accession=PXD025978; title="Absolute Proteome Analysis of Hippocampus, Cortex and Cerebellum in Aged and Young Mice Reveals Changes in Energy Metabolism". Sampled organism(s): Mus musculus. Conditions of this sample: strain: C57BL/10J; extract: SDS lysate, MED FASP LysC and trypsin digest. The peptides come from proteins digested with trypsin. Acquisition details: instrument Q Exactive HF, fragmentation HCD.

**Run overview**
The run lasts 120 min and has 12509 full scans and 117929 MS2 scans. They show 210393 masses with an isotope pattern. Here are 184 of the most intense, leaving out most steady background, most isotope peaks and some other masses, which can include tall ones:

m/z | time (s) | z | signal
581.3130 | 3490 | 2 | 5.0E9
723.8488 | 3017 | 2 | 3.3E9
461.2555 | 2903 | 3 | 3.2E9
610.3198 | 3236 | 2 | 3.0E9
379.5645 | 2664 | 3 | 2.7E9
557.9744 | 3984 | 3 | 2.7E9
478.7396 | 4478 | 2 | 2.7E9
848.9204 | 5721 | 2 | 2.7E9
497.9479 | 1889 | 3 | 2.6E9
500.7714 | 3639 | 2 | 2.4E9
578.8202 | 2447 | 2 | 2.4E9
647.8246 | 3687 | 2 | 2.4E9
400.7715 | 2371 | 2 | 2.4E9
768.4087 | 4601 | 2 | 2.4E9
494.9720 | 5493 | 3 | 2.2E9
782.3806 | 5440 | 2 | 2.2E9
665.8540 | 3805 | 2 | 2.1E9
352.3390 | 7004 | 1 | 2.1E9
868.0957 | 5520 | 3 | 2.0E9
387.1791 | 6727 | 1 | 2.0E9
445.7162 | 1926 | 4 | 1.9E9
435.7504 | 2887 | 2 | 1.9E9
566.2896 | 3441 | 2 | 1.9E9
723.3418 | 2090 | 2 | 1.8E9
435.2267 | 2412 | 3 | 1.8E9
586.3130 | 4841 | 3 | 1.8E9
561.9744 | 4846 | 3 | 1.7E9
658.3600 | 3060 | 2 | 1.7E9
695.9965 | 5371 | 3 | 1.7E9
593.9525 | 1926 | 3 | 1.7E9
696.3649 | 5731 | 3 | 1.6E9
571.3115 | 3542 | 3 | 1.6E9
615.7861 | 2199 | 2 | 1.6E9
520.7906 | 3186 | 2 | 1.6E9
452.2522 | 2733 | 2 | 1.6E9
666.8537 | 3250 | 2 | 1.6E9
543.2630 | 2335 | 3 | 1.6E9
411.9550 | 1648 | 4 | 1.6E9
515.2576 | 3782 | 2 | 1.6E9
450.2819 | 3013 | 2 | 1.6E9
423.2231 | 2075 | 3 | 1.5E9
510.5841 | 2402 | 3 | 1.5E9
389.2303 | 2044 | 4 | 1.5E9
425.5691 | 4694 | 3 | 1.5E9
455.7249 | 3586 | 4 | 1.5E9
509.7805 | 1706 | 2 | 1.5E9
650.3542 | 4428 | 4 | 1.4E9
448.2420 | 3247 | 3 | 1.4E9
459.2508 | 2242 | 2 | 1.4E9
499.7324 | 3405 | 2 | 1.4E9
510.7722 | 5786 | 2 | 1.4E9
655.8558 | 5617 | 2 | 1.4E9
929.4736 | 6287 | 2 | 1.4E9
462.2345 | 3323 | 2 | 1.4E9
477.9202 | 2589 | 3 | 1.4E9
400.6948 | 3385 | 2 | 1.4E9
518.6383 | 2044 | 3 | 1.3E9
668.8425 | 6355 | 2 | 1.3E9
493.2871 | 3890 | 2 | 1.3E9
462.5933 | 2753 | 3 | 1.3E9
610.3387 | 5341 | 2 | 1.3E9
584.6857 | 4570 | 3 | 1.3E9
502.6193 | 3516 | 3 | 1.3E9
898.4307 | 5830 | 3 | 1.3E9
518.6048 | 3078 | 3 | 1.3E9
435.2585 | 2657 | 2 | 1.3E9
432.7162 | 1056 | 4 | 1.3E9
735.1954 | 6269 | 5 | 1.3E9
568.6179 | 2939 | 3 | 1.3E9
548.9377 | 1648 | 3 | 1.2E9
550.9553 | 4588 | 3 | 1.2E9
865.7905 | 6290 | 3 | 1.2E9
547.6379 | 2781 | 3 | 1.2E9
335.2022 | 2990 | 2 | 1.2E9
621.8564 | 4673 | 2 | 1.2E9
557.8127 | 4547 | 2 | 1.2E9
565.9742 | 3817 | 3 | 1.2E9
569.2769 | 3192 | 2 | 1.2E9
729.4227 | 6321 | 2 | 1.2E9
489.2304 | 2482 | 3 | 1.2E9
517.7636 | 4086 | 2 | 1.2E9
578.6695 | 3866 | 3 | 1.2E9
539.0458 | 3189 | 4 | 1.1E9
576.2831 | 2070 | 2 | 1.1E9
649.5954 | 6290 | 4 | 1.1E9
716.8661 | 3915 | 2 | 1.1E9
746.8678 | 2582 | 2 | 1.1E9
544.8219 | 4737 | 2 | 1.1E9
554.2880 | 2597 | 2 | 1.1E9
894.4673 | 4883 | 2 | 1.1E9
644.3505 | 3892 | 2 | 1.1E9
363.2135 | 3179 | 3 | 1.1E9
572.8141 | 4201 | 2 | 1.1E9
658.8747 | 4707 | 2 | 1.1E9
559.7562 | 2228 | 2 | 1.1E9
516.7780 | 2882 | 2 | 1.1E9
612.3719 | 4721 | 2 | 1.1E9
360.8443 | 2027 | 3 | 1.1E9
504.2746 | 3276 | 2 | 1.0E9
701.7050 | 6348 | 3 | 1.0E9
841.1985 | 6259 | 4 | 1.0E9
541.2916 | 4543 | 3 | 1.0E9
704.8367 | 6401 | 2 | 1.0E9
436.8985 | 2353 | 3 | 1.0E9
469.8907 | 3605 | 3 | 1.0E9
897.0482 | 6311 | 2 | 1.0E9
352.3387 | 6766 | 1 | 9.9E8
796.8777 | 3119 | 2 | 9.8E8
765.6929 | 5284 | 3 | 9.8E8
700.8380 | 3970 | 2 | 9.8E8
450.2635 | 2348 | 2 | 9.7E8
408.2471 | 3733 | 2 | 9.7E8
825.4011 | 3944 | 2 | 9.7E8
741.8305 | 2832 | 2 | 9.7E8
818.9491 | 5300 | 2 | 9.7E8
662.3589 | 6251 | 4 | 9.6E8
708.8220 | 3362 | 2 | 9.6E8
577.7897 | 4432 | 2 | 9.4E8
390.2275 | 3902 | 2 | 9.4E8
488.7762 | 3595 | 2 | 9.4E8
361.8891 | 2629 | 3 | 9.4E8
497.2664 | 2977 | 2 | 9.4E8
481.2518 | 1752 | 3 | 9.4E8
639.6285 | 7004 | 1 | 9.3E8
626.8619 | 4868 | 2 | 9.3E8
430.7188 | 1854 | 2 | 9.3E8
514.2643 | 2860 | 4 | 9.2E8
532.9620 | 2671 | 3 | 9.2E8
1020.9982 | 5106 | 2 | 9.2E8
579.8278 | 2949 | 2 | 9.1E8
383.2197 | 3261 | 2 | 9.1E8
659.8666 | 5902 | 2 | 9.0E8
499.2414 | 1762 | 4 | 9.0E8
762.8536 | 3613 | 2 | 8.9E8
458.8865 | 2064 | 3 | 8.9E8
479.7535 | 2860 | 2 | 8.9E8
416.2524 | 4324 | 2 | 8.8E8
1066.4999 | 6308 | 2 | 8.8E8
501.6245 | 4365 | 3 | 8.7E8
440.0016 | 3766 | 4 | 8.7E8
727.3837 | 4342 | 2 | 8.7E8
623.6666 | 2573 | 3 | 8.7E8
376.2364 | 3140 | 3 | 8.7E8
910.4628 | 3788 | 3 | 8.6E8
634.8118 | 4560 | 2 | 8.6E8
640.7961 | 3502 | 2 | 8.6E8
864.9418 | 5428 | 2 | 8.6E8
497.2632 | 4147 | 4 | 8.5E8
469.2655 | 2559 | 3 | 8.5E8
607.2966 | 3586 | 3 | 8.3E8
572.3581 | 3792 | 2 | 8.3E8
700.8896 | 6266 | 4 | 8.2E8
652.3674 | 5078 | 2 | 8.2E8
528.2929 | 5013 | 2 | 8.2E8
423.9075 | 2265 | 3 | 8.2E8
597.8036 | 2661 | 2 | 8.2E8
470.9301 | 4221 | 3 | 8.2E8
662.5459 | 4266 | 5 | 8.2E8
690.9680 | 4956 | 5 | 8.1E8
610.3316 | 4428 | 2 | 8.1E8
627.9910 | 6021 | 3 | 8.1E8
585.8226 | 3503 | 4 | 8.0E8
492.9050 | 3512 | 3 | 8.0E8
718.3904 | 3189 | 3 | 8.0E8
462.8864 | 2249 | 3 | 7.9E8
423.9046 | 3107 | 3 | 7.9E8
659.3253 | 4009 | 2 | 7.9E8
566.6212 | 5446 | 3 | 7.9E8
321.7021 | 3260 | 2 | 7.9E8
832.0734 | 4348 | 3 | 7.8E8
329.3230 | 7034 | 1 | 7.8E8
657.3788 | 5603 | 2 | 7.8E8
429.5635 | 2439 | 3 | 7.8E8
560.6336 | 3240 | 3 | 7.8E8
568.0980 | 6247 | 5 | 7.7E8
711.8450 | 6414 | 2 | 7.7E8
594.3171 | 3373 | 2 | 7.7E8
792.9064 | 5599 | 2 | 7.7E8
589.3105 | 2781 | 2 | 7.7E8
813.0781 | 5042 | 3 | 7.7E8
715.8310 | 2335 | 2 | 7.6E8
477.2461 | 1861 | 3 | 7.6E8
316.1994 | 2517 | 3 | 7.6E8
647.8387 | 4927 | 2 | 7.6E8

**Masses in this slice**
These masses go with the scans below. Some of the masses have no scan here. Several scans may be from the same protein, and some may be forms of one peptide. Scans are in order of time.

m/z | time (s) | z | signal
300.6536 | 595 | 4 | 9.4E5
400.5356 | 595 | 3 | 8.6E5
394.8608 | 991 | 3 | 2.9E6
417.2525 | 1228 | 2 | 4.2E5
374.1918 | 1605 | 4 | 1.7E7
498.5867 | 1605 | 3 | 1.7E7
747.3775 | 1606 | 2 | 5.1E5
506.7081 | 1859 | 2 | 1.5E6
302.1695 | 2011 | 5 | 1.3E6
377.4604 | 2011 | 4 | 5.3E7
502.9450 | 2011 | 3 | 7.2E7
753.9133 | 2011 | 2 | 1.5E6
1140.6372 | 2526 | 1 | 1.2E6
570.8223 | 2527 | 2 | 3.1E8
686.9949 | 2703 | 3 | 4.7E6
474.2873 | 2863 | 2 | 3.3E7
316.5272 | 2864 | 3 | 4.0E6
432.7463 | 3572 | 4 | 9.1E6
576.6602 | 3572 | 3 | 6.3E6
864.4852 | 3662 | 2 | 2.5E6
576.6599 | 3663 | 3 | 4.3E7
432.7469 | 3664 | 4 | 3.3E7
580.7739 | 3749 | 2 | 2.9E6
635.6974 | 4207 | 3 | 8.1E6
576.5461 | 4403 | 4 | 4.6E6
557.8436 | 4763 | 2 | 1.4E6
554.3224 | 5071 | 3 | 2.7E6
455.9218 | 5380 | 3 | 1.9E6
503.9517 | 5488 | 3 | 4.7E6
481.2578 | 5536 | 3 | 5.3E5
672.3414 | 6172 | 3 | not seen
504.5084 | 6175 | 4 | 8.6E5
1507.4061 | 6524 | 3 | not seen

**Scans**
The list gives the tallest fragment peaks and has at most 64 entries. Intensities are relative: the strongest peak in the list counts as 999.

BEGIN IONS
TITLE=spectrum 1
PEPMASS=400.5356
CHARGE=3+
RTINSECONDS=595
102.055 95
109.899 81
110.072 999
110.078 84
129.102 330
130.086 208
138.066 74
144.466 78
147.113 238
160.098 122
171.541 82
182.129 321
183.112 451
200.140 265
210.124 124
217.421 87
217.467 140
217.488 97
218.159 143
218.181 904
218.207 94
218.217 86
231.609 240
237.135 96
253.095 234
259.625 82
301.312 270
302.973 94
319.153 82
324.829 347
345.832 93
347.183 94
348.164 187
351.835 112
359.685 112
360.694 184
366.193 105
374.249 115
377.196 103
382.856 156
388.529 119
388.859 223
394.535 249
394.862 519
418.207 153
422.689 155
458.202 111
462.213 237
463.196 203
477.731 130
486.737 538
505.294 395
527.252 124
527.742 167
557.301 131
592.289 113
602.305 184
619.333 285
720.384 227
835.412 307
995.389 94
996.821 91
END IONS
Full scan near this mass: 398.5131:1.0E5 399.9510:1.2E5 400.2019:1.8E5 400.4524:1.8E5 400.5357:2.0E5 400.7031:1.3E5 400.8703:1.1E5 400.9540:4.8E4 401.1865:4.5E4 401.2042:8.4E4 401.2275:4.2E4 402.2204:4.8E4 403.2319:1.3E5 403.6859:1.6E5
Peaks accounted for: H immonium at 110.072, y1-H2O+ at 129.102, y1-NH3+ at 130.086, y1+ at 147.113, a2+ at 200.140, b2-H2O+ at 210.124, b4-H2O++ at 231.609, int VH at 237.135, int HD at 253.095, y8+++ at 324.829, b3-H2O+ at 347.183, b6++ at 348.164, y6++ at 360.694, y3+ at 374.249, p-H2O+++ at 394.535, p-NH3+++ at 394.862, y7++ at 418.207, b4-H2O+ at 462.213, b4-NH3+ at 463.196, y8-H2O++ at 477.731, y8++ at 486.737, y4+ at 505.294, b9++ at 527.252, y5-NH3+ at 602.305, y5+ at 619.333, y6+ at 720.384, y7+ at 835.412
Candidate sequences:
1. QVHDTNMRAK: secure
Protein: Synaptic vesicle glycoprotein 2A (Sv2a, Q9JIS5) (or a close relative)

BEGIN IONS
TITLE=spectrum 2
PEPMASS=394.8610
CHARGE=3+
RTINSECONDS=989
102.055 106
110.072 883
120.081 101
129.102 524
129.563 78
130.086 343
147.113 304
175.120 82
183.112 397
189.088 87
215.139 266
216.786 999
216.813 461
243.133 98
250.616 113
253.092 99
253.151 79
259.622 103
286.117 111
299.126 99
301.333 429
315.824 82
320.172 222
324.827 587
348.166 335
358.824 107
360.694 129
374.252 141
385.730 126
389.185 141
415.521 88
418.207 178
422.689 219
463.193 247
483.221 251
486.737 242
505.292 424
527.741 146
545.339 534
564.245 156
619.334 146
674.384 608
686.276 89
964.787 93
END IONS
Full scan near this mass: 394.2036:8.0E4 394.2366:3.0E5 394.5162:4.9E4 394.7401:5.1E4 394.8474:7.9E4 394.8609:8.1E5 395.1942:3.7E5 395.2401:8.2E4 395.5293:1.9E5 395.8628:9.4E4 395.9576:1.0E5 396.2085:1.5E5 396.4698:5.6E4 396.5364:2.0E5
Relative to scan 1, the neutral mass is about 17.02 Da lighter. The peaks in common include that scan's y1+, y3+, y4+, y5+, y6++, y7++, y8++ and y8+++.
Peaks accounted for: H immonium at 110.072, y1-H2O+ at 129.102, y1-NH3+ at 130.086, y1+ at 147.113, a2+ at 183.112, int HD at 253.092, y4++ at 253.151, a3+ at 320.172, y8+++ at 324.827, b3+ at 348.166, y6++ at 360.694, y3+ at 374.252, p-NH3+++ at 389.185, y7++ at 418.207, b4+ at 463.193, b8++ at 483.221, y8++ at 486.737, y4+ at 505.292, b5+ at 564.245, y5+ at 619.334
Candidate sequences:
1. [-17.0265]-QVHDTNMRAK: secure
Protein: Synaptic vesicle glycoprotein 2A (Sv2a, Q9JIS5) (or a close relative)

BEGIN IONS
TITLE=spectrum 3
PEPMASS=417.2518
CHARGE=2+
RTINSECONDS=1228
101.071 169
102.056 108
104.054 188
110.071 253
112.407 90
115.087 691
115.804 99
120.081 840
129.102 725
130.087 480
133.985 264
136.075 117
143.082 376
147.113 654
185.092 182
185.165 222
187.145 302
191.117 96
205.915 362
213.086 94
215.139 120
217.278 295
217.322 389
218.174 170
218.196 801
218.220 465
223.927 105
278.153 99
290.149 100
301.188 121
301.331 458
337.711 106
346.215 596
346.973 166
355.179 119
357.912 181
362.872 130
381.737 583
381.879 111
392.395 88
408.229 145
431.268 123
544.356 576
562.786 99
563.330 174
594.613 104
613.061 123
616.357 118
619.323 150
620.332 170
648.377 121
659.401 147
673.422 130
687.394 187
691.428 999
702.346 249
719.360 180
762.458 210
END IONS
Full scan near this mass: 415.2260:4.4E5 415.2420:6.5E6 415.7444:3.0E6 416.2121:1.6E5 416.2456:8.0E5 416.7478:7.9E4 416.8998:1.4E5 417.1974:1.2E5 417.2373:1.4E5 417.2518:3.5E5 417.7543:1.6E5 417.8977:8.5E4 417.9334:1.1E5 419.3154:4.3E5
Peaks accounted for: a2+ at 115.087, F immonium at 120.081, y1-H2O+ at 129.102, y1-NH3+ at 130.087, b2+ at 143.082, y1+ at 147.113, b3+ at 290.149, y6++ at 346.215, y7++ at 381.737, y4+ at 431.268, y5+ at 544.356, b6+ at 616.357, a7+ at 659.401, b7+ at 687.394, y6+ at 691.428, y7+ at 762.458
Candidate sequences:
1. AAFIRGAK: secure
Protein: Synaptic vesicle glycoprotein 2A (Sv2a, Q9JIS5)

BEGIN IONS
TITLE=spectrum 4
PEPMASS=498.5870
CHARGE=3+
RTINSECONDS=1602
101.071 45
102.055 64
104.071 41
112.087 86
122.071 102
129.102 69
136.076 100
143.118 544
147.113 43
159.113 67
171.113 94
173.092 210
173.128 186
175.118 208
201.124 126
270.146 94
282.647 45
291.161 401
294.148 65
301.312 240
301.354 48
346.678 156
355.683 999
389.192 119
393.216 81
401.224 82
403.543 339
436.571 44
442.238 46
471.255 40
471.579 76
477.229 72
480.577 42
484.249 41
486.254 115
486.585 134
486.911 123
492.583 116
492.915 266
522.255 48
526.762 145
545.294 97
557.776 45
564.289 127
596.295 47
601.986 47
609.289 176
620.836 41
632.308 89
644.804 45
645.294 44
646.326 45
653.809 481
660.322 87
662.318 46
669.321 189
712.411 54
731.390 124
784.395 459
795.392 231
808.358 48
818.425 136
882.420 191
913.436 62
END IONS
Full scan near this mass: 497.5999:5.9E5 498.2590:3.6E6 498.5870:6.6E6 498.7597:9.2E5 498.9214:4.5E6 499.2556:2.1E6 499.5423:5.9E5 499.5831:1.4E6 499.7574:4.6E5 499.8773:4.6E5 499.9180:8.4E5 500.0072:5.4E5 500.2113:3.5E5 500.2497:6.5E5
Peaks accounted for: Q immonium at 101.071, E immonium at 102.055, R-NH3 immonium at 112.087, Y immonium at 136.076, a2+ at 143.118, b2+ at 171.113, y1+ at 175.118, y4-NH3++ at 282.647, y4++ at 291.161, y5-H2O++ at 346.678, y5++ at 355.683, y3-NH3+ at 401.224, y9+++ at 403.543, b4+ at 442.238, y7++ at 477.229, p-H2O+++ at 492.583, p-NH3+++ at 492.915, y8++ at 526.762, y4-NH3+ at 564.289, y9-NH3++ at 596.295, y10-NH3++ at 653.809, b11++ at 660.322, y10++ at 662.318, b7+ at 784.395, y6-NH3+ at 808.358, b8+ at 913.436
Candidate sequences:
1. GLDRVQDEYSRR: secure
Protein: Synaptic vesicle glycoprotein 2A (Sv2a, Q9JIS5)
Probably co-isolated: ISSVSEVM[+15.9949]K [z=2] - y1+ at 147.113, b2+ at 201.124, y2+ at 294.148, y3+ at 393.216, y4+ at 522.255, y5+ at 609.289, y7+ at 795.392, y8+ at 882.420

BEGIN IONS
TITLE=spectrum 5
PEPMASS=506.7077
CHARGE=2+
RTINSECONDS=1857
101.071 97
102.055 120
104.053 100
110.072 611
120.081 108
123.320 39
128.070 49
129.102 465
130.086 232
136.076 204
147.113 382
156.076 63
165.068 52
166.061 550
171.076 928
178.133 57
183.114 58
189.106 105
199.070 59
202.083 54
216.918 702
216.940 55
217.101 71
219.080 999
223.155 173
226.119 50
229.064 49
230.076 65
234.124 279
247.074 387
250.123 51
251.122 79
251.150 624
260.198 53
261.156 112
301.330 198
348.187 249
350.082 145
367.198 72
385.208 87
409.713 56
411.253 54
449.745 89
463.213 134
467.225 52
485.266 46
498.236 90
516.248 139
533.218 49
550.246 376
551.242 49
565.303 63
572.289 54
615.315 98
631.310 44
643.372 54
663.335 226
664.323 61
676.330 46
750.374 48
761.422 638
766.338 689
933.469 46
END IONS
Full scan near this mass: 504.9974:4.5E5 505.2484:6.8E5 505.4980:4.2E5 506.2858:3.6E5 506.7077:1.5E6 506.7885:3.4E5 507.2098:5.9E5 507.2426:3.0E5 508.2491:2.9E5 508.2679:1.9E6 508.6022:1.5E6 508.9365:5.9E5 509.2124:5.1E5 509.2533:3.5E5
Peaks accounted for: M immonium at 104.053, y1-H2O+ at 129.102, y1-NH3+ at 130.086, y1+ at 147.113, a2+ at 219.080, b2-H2O+ at 229.064, b2+ at 247.074, y2+ at 261.156, y3+ at 348.187, b3+ at 350.082, y4+ at 463.213, y5-NH3+ at 533.218, y5+ at 550.246, y6+ at 663.335, y7+ at 766.338
Candidate sequences:
1. DMCLSDSNK: secure
Protein: Synaptic vesicle glycoprotein 2A (Sv2a, Q9JIS5)

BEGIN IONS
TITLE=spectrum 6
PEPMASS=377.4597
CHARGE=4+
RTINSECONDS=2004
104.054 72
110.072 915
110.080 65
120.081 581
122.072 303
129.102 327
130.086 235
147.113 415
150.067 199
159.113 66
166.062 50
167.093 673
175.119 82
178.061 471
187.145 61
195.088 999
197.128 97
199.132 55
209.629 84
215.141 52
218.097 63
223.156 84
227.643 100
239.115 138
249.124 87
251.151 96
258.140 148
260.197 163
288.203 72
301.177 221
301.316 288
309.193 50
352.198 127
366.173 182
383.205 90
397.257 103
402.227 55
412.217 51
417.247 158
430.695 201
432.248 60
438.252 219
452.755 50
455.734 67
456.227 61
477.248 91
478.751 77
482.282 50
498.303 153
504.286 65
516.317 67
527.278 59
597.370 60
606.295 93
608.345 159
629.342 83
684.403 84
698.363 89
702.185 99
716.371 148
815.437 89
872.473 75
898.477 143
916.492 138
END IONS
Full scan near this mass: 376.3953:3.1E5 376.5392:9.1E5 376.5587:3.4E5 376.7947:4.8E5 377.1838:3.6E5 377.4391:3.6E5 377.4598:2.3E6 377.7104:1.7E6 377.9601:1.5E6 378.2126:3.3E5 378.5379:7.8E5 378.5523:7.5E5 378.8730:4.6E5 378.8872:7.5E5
Peaks accounted for: H immonium at 110.072, F immonium at 120.081, y1-H2O+ at 129.102, y1-NH3+ at 130.086, y1+ at 147.113, a2+ at 167.093, b2+ at 195.088, y3++ at 199.132, int HI-CO at 223.156, int TH at 239.115, int HI at 251.151, y2+ at 260.197, int THI at 352.198, int PER at 383.205, y3+ at 397.257, b7++ at 412.217, y11+++ at 438.252, b8++ at 455.734, y4+ at 498.303, y5+ at 597.370, y10++ at 608.345, int PERVF at 629.342, y6+ at 684.403, int PERVFS at 716.371
Candidate sequences:
1. GHPERVFSVTHIK: secure
Protein: Synaptic vesicle glycoprotein 2A (Sv2a, Q9JIS5)

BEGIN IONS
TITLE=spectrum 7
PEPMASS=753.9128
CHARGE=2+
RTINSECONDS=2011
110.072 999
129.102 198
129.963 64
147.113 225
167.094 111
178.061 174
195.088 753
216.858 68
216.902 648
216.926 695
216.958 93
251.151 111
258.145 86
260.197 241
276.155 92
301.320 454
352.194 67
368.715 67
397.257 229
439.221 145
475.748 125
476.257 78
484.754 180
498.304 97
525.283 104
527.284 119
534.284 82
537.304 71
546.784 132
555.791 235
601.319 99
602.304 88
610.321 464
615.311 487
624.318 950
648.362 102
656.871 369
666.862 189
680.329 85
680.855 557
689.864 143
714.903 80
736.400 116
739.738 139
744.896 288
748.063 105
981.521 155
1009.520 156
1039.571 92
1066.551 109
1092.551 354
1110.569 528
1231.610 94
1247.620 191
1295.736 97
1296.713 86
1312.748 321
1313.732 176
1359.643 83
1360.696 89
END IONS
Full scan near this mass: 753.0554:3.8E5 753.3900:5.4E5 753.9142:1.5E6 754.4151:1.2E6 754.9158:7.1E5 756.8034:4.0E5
Same neutral mass as scan 6, at another charge and at about the same time. Shared peaks include that scan's b2+, y1+, y2+, y3+ and y4+.
Peaks accounted for: H immonium at 110.072, y1-H2O+ at 129.102, y1+ at 147.113, a2+ at 167.094, b2+ at 195.088, int HI at 251.151, y2+ at 260.197, y3+ at 397.257, y4+ at 498.304, b10-H2O++ at 546.784, b10++ at 555.791, b11-H2O++ at 615.311, b11++ at 624.318, y11-NH3++ at 648.362, y11++ at 656.871, b12++ at 680.855, p-H2O++ at 744.896, a9+ at 981.521, b9+ at 1009.520, b10-H2O+ at 1092.551, b10+ at 1110.569, b11+ at 1247.620, y11+ at 1312.748, b12+ at 1360.696
Candidate sequences:
1. GHPERVFSVTHIK: probable
Protein: Synaptic vesicle glycoprotein 2A (Sv2a, Q9JIS5)

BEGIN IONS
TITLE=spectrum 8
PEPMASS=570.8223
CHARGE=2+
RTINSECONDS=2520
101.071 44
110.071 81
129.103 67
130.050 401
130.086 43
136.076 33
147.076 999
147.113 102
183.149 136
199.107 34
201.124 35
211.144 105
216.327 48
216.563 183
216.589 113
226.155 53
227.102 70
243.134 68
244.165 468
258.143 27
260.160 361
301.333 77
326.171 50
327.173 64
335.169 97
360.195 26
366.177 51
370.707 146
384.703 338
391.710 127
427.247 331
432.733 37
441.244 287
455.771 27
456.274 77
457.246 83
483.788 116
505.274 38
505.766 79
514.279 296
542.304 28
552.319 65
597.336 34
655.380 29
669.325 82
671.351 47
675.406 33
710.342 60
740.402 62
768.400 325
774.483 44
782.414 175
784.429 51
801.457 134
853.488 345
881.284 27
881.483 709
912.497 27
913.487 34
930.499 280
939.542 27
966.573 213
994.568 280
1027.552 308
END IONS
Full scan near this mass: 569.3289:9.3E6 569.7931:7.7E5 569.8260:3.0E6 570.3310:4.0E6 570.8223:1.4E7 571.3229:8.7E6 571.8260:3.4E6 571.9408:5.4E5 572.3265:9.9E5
Peaks accounted for: Q immonium at 101.071, y1-NH3+ at 130.050, y1+ at 147.076, a2+ at 183.149, int PE-CO at 199.107, b2+ at 211.144, int PE at 227.102, y2-NH3+ at 243.134, y2+ at 260.160, b7++ at 391.710, b8-NH3++ at 432.733, b8++ at 441.244, y9-H2O++ at 505.274, y9-NH3++ at 505.766, y9++ at 514.279, b5+ at 597.336, b7+ at 782.414, y7-NH3+ at 784.429, y7+ at 801.457, a8+ at 853.488, b8+ at 881.483, y8-H2O+ at 912.497, y8+ at 930.499, a9+ at 966.573, b9+ at 994.568, y9+ at 1027.552
Candidate sequences:
1. LPETRGQVLQ: secure
Protein: Synaptic vesicle glycoprotein 2A (Sv2a, Q9JIS5)

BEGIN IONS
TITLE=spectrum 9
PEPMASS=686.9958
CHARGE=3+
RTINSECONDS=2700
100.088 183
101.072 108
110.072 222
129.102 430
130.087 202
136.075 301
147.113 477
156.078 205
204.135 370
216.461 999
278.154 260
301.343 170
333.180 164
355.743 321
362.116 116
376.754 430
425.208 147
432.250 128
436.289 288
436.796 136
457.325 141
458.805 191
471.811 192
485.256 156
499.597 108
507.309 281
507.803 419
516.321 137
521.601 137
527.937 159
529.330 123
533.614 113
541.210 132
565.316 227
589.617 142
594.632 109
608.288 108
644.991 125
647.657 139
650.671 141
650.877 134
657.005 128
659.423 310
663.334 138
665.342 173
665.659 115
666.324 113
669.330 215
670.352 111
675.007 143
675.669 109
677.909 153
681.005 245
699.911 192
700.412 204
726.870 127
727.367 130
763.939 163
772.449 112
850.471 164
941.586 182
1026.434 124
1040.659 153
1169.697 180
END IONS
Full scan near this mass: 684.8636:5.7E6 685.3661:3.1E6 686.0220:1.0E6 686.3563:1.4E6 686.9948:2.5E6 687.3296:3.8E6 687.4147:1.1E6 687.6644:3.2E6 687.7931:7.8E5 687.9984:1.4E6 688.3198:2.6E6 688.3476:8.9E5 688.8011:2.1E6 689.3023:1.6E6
Peaks accounted for: nothing assigned
Candidate sequences: not identified

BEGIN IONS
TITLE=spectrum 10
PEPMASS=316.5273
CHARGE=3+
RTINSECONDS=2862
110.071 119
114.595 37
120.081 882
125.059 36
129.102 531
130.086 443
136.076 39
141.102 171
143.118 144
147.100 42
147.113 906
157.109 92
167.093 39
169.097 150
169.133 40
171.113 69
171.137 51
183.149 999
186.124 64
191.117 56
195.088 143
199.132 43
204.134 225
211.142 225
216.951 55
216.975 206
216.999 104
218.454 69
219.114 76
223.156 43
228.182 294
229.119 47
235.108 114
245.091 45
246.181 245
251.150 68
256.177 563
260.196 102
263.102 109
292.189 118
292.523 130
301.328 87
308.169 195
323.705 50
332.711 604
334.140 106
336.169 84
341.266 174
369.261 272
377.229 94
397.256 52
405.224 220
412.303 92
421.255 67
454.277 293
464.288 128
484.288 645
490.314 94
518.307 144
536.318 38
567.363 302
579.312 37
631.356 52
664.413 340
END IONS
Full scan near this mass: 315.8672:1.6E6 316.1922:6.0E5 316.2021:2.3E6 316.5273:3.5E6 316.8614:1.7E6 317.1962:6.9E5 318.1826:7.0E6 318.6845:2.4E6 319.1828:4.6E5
Peaks accounted for: b2-NH3++ at 120.081, y1-H2O+ at 129.102, y1-NH3+ at 130.086, y1+ at 147.113, a2+ at 228.182, y2+ at 246.181, b2+ at 256.177, int DFA at 334.140, a3+ at 341.266, b3+ at 369.261, y4+ at 464.288, b4+ at 484.288, y5+ at 579.312, b5+ at 631.356
Candidate sequences:
1. RVIDFAVK: secure
Protein: Electron transfer flavoprotein subunit beta (Etfb, Q9DCW4)
Probably co-isolated: APLPLGHIK [z=3] - b2+ at 169.097, y2+ at 260.196, y3+ at 397.256, y4+ at 454.277, y5+ at 567.363, y6+ at 664.413

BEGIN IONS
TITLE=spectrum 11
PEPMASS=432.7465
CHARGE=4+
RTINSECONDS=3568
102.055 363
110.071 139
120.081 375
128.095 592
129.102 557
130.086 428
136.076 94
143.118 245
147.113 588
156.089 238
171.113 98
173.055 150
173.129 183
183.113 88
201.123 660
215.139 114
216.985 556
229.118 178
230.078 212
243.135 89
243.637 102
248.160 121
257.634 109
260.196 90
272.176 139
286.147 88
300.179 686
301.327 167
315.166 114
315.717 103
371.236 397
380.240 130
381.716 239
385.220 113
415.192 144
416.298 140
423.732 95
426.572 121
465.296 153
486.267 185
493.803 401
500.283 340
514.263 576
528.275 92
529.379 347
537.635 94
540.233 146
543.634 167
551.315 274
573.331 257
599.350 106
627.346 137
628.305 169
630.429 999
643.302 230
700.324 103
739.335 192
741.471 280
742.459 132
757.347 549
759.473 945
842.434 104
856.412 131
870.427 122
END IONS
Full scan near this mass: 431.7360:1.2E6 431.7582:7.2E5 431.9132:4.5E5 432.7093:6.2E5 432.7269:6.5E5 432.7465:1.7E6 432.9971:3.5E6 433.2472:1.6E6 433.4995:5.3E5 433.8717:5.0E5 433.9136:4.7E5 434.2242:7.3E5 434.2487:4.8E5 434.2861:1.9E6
Peaks accounted for: E immonium at 102.055, y1-H2O+ at 129.102, y1-NH3+ at 130.086, int GL-CO at 143.118, y1+ at 147.113, int GL at 171.113, int DG at 173.055, a2+ at 201.123, int TL at 215.139, b2+ at 229.118, int DGG at 230.078, int EI at 243.135, b4++ at 257.634, y2+ at 260.196, y5++ at 315.717, y6-H2O++ at 371.236, y6++ at 380.240, b3+ at 385.220, int ERE at 415.192, y3+ at 416.298, y8++ at 465.296, a4+ at 486.267, y9++ at 493.803, int ETLR at 500.283, b4+ at 514.263, int EREI at 528.275, y4+ at 529.379, y14+++ at 543.634, y10++ at 551.315, y11-NH3++ at 599.350, b5+ at 627.346, y5+ at 630.429, y6-H2O+ at 741.471, y6+ at 759.473, b8+ at 856.412
Candidate sequences:
1. VEREIDGGLETLRLK: secure
Protein: Electron transfer flavoprotein subunit beta (Etfb, Q9DCW4)

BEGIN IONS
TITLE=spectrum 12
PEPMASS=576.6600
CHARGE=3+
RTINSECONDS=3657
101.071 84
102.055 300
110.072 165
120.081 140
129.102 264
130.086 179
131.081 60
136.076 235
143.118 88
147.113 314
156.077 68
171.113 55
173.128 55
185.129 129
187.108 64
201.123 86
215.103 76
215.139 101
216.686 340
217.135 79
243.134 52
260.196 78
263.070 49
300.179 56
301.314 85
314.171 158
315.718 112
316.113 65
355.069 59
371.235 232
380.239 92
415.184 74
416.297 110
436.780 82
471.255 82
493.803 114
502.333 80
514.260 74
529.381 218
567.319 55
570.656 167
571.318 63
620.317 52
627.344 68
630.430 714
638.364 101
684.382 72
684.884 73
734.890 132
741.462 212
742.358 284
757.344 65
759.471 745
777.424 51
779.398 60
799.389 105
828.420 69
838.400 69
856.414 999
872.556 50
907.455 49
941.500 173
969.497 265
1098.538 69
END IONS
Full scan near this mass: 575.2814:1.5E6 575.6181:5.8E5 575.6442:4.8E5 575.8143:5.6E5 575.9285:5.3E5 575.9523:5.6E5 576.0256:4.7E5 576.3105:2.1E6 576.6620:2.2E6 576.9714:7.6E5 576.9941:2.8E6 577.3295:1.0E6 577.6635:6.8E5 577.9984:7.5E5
Same neutral mass as scan 11, at another charge. Recurring here: scan 11's y2+, y3+, y4+, y5+, y5++, y6+, y6++ and y9++.
Peaks accounted for: E immonium at 102.055, y1-H2O+ at 129.102, y1-NH3+ at 130.086, int GL-CO at 143.118, y1+ at 147.113, int GL at 171.113, a2+ at 201.123, int TL at 215.139, int EI at 243.134, y2+ at 260.196, y5++ at 315.718, y6-H2O++ at 371.235, y6++ at 380.239, int EIDG at 415.184, y3+ at 416.297, y7++ at 436.780, y9++ at 493.803, b4+ at 514.260, y4+ at 529.381, p-H2O+++ at 570.656, b5+ at 627.344, y5+ at 630.430, b13++ at 734.890, y6-H2O+ at 741.462, y6+ at 759.471, b7+ at 799.389, a8+ at 828.420, b8-H2O+ at 838.400, b8+ at 856.414, y7+ at 872.556, a9+ at 941.500, b9+ at 969.497, b10+ at 1098.538
Candidate sequences:
1. VEREIDGGLETLRLK: secure
Protein: Electron transfer flavoprotein subunit beta (Etfb, Q9DCW4)

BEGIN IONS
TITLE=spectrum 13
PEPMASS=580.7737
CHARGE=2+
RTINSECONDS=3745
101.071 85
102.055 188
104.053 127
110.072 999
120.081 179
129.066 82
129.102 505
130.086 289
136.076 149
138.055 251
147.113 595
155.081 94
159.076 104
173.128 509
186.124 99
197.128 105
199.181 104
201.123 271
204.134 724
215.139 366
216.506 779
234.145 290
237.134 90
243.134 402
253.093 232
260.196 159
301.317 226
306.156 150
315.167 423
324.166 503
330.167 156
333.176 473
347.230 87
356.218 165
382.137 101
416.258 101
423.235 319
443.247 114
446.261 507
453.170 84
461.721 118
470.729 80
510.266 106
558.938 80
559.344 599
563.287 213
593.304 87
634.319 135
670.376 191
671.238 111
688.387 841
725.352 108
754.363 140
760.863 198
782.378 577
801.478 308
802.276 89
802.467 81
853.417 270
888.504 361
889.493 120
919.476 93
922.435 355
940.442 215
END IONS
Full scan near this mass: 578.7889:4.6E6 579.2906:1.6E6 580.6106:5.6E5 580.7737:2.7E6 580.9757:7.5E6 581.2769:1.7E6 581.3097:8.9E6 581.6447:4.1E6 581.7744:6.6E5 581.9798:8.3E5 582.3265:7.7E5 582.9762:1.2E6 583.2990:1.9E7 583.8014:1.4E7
Peaks accounted for: E immonium at 102.055, M immonium at 104.053, H immonium at 110.072, y1-H2O+ at 129.102, y1-NH3+ at 130.086, y1+ at 147.113, b2+ at 253.093, y2+ at 260.196, b3+ at 382.137, b4+ at 453.170, b5+ at 671.238, b6+ at 802.276
Candidate sequences:
1. HDEAW[+31.9898]MVLK: favoured
2. HDEAWM[+31.9898]VLK: outside chance
Protein: Synaptic vesicle glycoprotein 2A (Sv2a, Q9JIS5), if the peptide is right

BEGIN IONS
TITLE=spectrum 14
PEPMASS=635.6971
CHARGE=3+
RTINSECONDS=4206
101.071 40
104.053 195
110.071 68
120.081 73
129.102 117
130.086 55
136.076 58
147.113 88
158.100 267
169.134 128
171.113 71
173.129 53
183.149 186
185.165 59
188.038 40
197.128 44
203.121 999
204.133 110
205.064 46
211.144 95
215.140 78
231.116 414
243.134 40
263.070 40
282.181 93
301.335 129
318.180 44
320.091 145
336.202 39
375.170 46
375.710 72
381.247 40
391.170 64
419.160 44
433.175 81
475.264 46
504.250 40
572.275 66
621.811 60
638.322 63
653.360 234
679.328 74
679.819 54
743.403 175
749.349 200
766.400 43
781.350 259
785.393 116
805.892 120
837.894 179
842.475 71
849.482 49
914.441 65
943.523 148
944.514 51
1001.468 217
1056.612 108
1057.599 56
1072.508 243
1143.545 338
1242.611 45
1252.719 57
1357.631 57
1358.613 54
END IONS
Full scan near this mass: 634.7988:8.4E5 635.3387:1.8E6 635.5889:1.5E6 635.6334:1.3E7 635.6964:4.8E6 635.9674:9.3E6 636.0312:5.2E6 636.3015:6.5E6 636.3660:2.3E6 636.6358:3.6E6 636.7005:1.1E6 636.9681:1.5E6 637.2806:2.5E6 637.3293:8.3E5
Peaks accounted for: Q immonium at 101.071, H immonium at 110.071, y1-H2O+ at 129.102, y1-NH3+ at 130.086, y1+ at 147.113, a2+ at 183.149, b2+ at 211.144, b3+ at 282.181, b4+ at 381.247, b7+ at 653.360, y7+ at 743.403, y8+ at 842.475, b9+ at 849.482, y9+ at 943.523, y10+ at 1056.612, y12+ at 1252.719
Candidate sequences:
1. PIAVGSQPVLTVGTTHISK: secure
Protein: Endoplasmic reticulum lectin 1 (Erlec1, Q8VEH8)

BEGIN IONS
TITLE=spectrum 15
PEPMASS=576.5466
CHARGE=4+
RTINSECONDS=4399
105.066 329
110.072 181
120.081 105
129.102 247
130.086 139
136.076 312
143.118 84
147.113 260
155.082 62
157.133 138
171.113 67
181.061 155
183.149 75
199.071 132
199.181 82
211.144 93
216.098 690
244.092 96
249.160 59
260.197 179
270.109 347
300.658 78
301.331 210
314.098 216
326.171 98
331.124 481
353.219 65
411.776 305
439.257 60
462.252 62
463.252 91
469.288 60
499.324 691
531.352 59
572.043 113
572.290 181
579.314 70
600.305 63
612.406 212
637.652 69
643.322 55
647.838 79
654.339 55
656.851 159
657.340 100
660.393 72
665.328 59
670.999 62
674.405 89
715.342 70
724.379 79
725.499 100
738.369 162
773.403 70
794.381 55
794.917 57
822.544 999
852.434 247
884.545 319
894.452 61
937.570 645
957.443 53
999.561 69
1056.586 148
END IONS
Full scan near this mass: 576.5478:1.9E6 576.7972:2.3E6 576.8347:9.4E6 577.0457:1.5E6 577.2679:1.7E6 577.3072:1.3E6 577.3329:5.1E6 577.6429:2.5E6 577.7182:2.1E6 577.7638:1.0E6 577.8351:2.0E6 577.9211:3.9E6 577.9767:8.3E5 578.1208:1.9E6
Peaks accounted for: H immonium at 110.072, y1-H2O+ at 129.102, y1-NH3+ at 130.086, Y immonium at 136.076, y1+ at 147.113, y5++ at 300.658, y4+ at 463.252, p-H2O++++ at 572.043, p-NH3++++ at 572.290, y5+ at 600.305, b16+++ at 643.322, b11-H2O++ at 647.838, b11++ at 656.851, y6+ at 715.342, b12++ at 738.369, b13++ at 794.917, b14++ at 852.434
Candidate sequences:
1. RLEEEADRVITYLDHSTQK: probable
Probably co-isolated: SQDPIIPALAK [z=2] - b2+ at 216.098, b3+ at 331.124, y5+ at 499.324, y6+ at 612.406, y8+ at 822.544, y9+ at 937.570

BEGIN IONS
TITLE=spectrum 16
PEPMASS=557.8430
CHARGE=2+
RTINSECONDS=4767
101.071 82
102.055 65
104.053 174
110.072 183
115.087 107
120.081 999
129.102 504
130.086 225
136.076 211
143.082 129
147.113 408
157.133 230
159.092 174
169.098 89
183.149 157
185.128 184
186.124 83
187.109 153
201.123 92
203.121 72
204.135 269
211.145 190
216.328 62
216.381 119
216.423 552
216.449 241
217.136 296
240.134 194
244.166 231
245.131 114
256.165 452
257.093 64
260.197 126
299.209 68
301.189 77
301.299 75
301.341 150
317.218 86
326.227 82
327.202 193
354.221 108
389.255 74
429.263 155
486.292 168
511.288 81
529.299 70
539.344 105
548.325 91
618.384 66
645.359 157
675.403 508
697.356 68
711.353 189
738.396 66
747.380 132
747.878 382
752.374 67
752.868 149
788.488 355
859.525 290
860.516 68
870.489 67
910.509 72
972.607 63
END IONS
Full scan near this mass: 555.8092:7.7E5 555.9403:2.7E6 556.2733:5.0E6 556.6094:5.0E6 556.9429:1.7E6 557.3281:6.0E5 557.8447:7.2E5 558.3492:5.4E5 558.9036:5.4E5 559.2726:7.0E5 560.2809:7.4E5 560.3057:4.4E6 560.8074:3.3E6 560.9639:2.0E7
Peaks accounted for: a2+ at 115.087, y1-H2O+ at 129.102, y1-NH3+ at 130.086, b2+ at 143.082, y1+ at 147.113, b3+ at 256.165, y2+ at 260.197, a4+ at 299.209, b4+ at 327.202, y6+ at 618.384, y7+ at 675.403, y8+ at 788.488, y9+ at 859.525, y10+ at 972.607
Candidate sequences:
1. AALALGSSLALK: secure
Protein: Synaptic vesicle glycoprotein 2A (Sv2a, Q9JIS5)

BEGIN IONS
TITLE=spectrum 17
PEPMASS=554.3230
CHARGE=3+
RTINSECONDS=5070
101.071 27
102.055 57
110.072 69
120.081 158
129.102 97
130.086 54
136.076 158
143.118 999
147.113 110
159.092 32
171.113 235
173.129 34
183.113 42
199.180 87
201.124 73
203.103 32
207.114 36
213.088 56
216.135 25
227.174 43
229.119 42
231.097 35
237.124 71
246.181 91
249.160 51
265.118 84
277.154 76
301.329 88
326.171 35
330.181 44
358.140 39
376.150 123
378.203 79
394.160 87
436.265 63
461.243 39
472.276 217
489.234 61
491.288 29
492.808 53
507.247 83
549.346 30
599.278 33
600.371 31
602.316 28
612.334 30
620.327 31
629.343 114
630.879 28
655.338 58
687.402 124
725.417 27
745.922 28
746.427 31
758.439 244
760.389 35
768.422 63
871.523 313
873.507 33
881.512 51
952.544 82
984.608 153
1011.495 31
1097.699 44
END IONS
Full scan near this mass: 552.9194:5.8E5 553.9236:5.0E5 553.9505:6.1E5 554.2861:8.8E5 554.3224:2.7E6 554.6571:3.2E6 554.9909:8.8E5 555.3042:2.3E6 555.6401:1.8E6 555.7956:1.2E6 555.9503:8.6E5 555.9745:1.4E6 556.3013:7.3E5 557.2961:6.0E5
Peaks accounted for: E immonium at 102.055, y1-H2O+ at 129.102, y1-NH3+ at 130.086, Y immonium at 136.076, a2+ at 143.118, y1+ at 147.113, b2+ at 171.113, int LI-CO at 199.180, int ET-CO at 203.103, int ET-H2O at 213.088, int SK at 216.135, int LI at 227.174, int ET at 231.097, int TY-CO at 237.124, y2+ at 246.181, int YL-CO at 249.160, int TY at 265.118, int YL at 277.154, int PEV at 326.171, int ETY-H2O at 376.150, int TYL at 378.203, int ETY at 394.160, y8++ at 436.265, y4+ at 472.276, int TYLI at 491.288, y9++ at 492.808, int IETY at 507.247, y10++ at 549.346, y5+ at 600.371, y11++ at 630.879, y6+ at 687.402, y13++ at 745.922, y13++ iso1 at 746.427, y7+ at 758.439, y8+ at 871.523, y9+ at 984.608, y10+ at 1097.699
Candidate sequences:
1. GIETYLIIASKPEVK: secure
Protein: Adenylate cyclase type 3 (Adcy3, Q8VHH7)
Probably co-isolated: LDAGNQLALIEELHK [z=3] - b2+ at 229.119, b6+ at 599.278, y5+ at 655.338, y6+ at 768.422, y7+ at 881.512, y8+ at 952.544

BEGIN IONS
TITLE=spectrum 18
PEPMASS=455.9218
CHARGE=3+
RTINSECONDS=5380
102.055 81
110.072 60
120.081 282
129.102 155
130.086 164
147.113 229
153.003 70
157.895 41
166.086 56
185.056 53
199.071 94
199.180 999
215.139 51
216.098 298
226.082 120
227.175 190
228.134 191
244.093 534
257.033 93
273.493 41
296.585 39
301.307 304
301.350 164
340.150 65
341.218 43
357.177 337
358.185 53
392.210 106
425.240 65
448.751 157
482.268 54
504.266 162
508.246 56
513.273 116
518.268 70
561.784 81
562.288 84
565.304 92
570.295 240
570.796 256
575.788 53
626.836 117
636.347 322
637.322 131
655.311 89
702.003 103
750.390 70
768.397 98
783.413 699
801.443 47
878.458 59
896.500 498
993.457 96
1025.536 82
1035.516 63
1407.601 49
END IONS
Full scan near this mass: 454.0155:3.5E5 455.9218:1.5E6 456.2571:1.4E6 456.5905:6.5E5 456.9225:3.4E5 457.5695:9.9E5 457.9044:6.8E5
Peaks accounted for: E immonium at 102.055, F immonium at 120.081, y1-H2O+ at 129.102, y1-NH3+ at 130.086, y1+ at 147.113, a2+ at 199.180, int NE-CO at 216.098, int NE-H2O at 226.082, b2+ at 227.175, int LN at 228.134, int NE at 244.093, b3+ at 341.218, int LNE at 357.177, y6++ at 392.210, y7++ at 448.751, y8-H2O++ at 504.266, y8++ at 513.273, y9-NH3++ at 561.784, y9-NH3++ iso1 at 562.288, y4+ at 565.304, y9++ at 570.295, y9++ iso1 at 570.796, y10++ at 626.836, y5+ at 636.347, y6+ at 783.413, b7+ at 801.443, y7+ at 896.500, y8+ at 1025.536
Candidate sequences:
1. LLNELFARFDK: secure
Protein: Adenylate cyclase type 3 (Adcy3, Q8VHH7)

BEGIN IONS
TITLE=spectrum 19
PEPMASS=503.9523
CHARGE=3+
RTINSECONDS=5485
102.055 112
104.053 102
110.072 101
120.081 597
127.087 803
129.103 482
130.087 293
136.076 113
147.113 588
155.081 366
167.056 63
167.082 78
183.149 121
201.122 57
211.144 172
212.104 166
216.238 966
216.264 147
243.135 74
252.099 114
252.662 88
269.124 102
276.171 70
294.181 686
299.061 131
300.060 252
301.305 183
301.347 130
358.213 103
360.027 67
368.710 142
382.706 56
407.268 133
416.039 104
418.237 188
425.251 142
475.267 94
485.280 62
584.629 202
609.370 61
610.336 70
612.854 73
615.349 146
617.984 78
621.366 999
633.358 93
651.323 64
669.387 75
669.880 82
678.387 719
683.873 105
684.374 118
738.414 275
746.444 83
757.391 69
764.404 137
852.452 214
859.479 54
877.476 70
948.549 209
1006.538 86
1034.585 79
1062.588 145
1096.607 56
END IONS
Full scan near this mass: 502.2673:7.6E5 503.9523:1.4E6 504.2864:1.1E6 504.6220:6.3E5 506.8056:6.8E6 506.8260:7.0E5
Peaks accounted for: E immonium at 102.055, F immonium at 120.081, a2+ at 127.087, y1-H2O+ at 129.103, y1-NH3+ at 130.087, y1+ at 147.113, b2+ at 155.081, int PL-CO at 183.149, int PL at 211.144, int PN at 212.104, int EL at 243.135, b3-NH3+ at 252.099, y4++ at 252.662, b3+ at 269.124, y2-H2O+ at 276.171, y2+ at 294.181, int PLF at 358.213, b7++ at 382.706, y3+ at 407.268, int PRELL at 609.370, y10-NH3++ at 612.854, y5-H2O+ at 615.349, y10++ at 621.366, y5+ at 633.358, b6+ at 651.323, y11-H2O++ at 669.387, y11-NH3++ at 669.880, y11++ at 678.387, int PRELLE at 738.414, y6+ at 746.444, b7+ at 764.404, b8-H2O+ at 859.479, b9+ at 1006.538
Candidate sequences:
1. GPNPRELLEPLFK: secure
Protein: Endoplasmic reticulum lectin 1 (Erlec1, Q8VEH8)

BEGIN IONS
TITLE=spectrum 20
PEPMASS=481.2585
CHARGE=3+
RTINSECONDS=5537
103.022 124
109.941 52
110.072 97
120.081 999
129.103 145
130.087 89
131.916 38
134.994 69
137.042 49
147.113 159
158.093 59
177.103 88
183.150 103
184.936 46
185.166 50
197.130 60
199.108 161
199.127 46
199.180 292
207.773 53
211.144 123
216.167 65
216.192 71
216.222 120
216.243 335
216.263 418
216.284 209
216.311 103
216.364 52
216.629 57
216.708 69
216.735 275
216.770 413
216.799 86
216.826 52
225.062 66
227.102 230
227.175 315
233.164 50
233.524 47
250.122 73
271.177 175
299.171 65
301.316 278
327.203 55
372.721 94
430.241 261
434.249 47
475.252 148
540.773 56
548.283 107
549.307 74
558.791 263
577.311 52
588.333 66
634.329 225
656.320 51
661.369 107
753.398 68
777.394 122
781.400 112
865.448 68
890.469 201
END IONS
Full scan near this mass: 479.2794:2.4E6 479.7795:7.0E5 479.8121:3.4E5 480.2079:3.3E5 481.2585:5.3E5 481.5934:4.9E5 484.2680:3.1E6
Peaks accounted for: F immonium at 120.081, y1-H2O+ at 129.103, y1-NH3+ at 130.087, y1+ at 147.113, y2+ at 250.122, int LNA at 299.171, b4+ at 430.241, y4+ at 434.249, p-H2O+++ at 475.252, y5+ at 548.283, b5+ at 577.311, b6+ at 634.329, y6+ at 661.369, b7+ at 781.400, y8+ at 865.448
Candidate sequences:
1. RTTAFGFLNALCK: secure
Protein: Synaptic vesicle glycoprotein 2A (Sv2a, Q9JIS5)

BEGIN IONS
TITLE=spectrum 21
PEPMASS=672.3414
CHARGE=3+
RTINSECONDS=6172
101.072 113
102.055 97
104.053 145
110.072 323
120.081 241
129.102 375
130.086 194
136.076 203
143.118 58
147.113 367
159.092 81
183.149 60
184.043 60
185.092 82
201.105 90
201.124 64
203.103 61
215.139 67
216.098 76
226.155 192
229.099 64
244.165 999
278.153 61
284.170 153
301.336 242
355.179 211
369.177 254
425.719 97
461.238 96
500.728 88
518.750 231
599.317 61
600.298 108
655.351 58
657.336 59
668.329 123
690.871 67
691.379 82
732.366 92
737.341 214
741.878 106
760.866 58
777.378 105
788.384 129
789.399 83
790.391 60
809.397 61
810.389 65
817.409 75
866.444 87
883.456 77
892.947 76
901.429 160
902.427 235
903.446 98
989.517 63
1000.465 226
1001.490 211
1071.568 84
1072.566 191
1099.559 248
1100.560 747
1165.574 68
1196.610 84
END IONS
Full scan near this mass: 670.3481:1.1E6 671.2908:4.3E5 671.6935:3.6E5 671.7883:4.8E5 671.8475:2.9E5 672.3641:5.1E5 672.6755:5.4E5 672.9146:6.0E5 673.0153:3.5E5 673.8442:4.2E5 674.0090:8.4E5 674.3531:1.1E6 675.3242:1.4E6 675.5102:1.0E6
Peaks accounted for: Q immonium at 101.072, a1+ at 102.055, M immonium at 104.053, H immonium at 110.072, F immonium at 120.081, y1-H2O+ at 129.102, y1-NH3+ at 130.086, y1+ at 147.113, W immonium at 159.092, y2+ at 278.153, b5++ at 369.177, b6++ at 425.719, b7++ at 461.238, b8++ at 518.750, b11++ at 668.329, b5+ at 737.341, b13++ at 777.378, y8+ at 866.444
Candidate sequences:
1. ERWQHLADLADFALAMK: secure
Protein: Adenylate cyclase type 3 (Adcy3, Q8VHH7)

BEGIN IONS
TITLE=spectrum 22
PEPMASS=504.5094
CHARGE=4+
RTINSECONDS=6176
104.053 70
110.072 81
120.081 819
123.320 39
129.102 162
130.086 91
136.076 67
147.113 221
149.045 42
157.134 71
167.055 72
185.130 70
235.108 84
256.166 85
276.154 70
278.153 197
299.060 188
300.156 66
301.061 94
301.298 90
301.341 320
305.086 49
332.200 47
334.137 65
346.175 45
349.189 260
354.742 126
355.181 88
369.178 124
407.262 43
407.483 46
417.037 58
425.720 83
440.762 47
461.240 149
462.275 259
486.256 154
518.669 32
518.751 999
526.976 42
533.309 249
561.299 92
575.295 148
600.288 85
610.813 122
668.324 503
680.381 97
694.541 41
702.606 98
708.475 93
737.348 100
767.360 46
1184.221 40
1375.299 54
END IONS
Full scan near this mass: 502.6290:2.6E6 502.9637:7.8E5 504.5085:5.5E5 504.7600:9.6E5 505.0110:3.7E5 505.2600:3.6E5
The same neutral mass as scan 21, in a different charge state and at about the same time. The peaks in common include scan 21's b5+, b5++, b6++, b7++, b8++, b11++, y1+ and y2+.
Peaks accounted for: M immonium at 104.053, H immonium at 110.072, F immonium at 120.081, y1-H2O+ at 129.102, y1-NH3+ at 130.086, y1+ at 147.113, int LA-CO at 157.134, int LA at 185.130, int ALA at 256.166, y2+ at 278.153, int LAD at 300.156, int FAL at 332.200, int ADF at 334.137, b8+++ at 346.175, y3+ at 349.189, b5++ at 369.178, b6++ at 425.720, b7++ at 461.240, y4+ at 462.275, b8++ at 518.751, y5+ at 533.309, b9++ at 575.295, b4+ at 600.288, b10++ at 610.813, b11++ at 668.324, y6+ at 680.381, b5+ at 737.348
Candidate sequences:
1. ERWQHLADLADFALAMK: secure
Protein: Adenylate cyclase type 3 (Adcy3, Q8VHH7)

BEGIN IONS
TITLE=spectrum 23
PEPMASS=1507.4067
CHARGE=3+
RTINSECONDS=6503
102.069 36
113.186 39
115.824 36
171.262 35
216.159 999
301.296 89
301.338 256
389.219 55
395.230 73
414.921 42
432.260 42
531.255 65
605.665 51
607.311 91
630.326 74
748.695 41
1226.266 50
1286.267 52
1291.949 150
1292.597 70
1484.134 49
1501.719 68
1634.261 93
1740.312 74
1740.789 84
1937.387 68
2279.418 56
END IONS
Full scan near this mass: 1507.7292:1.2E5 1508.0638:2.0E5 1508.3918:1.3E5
Peaks accounted for: nothing assigned
Candidate sequences: none found

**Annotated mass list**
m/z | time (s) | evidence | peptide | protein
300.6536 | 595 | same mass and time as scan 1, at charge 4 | QVHDTNMRAK | Sv2a (or a close relative)
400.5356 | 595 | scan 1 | QVHDTNMRAK | Sv2a (or a close relative)
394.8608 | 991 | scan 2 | [-17.0265]-QVHDTNMRAK | Sv2a (or a close relative)
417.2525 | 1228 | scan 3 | AAFIRGAK | Sv2a
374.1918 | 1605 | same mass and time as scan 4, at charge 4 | GLDRVQDEYSRR | Sv2a
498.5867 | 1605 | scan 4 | GLDRVQDEYSRR | Sv2a
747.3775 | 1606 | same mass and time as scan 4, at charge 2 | GLDRVQDEYSRR | Sv2a
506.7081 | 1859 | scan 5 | DMCLSDSNK | Sv2a
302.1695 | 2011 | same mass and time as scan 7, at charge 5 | GHPERVFSVTHIK | Sv2a
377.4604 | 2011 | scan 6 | GHPERVFSVTHIK | Sv2a
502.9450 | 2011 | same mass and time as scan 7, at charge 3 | GHPERVFSVTHIK | Sv2a
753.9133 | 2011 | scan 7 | GHPERVFSVTHIK | Sv2a
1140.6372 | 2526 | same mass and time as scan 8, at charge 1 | LPETRGQVLQ | Sv2a
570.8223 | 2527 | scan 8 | LPETRGQVLQ | Sv2a
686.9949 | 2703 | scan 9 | unassigned | -
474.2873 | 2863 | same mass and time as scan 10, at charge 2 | RVIDFAVK | Etfb
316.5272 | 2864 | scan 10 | RVIDFAVK | Etfb
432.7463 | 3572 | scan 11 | VEREIDGGLETLRLK | Etfb
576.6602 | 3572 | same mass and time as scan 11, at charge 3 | VEREIDGGLETLRLK | Etfb
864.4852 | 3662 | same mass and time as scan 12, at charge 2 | VEREIDGGLETLRLK | Etfb
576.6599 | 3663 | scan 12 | VEREIDGGLETLRLK | Etfb
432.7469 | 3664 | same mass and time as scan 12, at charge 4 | VEREIDGGLETLRLK | Etfb
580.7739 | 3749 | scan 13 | HDEAW[+31.9898]MVLK (uncertain) | Sv2a, if the peptide is right
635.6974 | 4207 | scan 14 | PIAVGSQPVLTVGTTHISK | Erlec1
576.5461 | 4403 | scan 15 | RLEEEADRVITYLDHSTQK | -
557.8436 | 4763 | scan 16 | AALALGSSLALK | Sv2a
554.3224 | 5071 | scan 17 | GIETYLIIASKPEVK | Adcy3
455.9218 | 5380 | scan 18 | LLNELFARFDK | Adcy3
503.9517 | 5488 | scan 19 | GPNPRELLEPLFK | Erlec1
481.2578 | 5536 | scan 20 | RTTAFGFLNALCK | Sv2a
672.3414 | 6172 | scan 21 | ERWQHLADLADFALAMK | Adcy3
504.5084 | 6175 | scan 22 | ERWQHLADLADFALAMK | Adcy3
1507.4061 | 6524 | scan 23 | unassigned | -

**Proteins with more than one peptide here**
- Scans 1, 2, 3, 4, 5, 6, 7, 8, 16 and 20: 8 peptides of Synaptic vesicle glycoprotein 2A (Sv2a, Q9JIS5). These scans cover residues 9-16, 33-44, 196-204, 376-398, 682-694 and 721-742 of its 742 residues. 1 of the peptides could also come from a close relative. Scan 13 may belong here too.
- Scans 10, 11 and 12: 2 peptides of Electron transfer flavoprotein subunit beta (Etfb, Q9DCW4). These scans cover residues 12-19 and 162-176 of its 255 residues.
- Scans 14 and 19: 2 peptides of Endoplasmic reticulum lectin 1 (Erlec1, Q8VEH8). These scans cover residues 97-109 and 310-328 of its 483 residues.
- Scans 17, 18, 21 and 22: 3 peptides of Adenylate cyclase type 3 (Adcy3, Q8VHH7). These scans cover residues 343-353, 486-500 and 1009-1025 of its 1145 residues.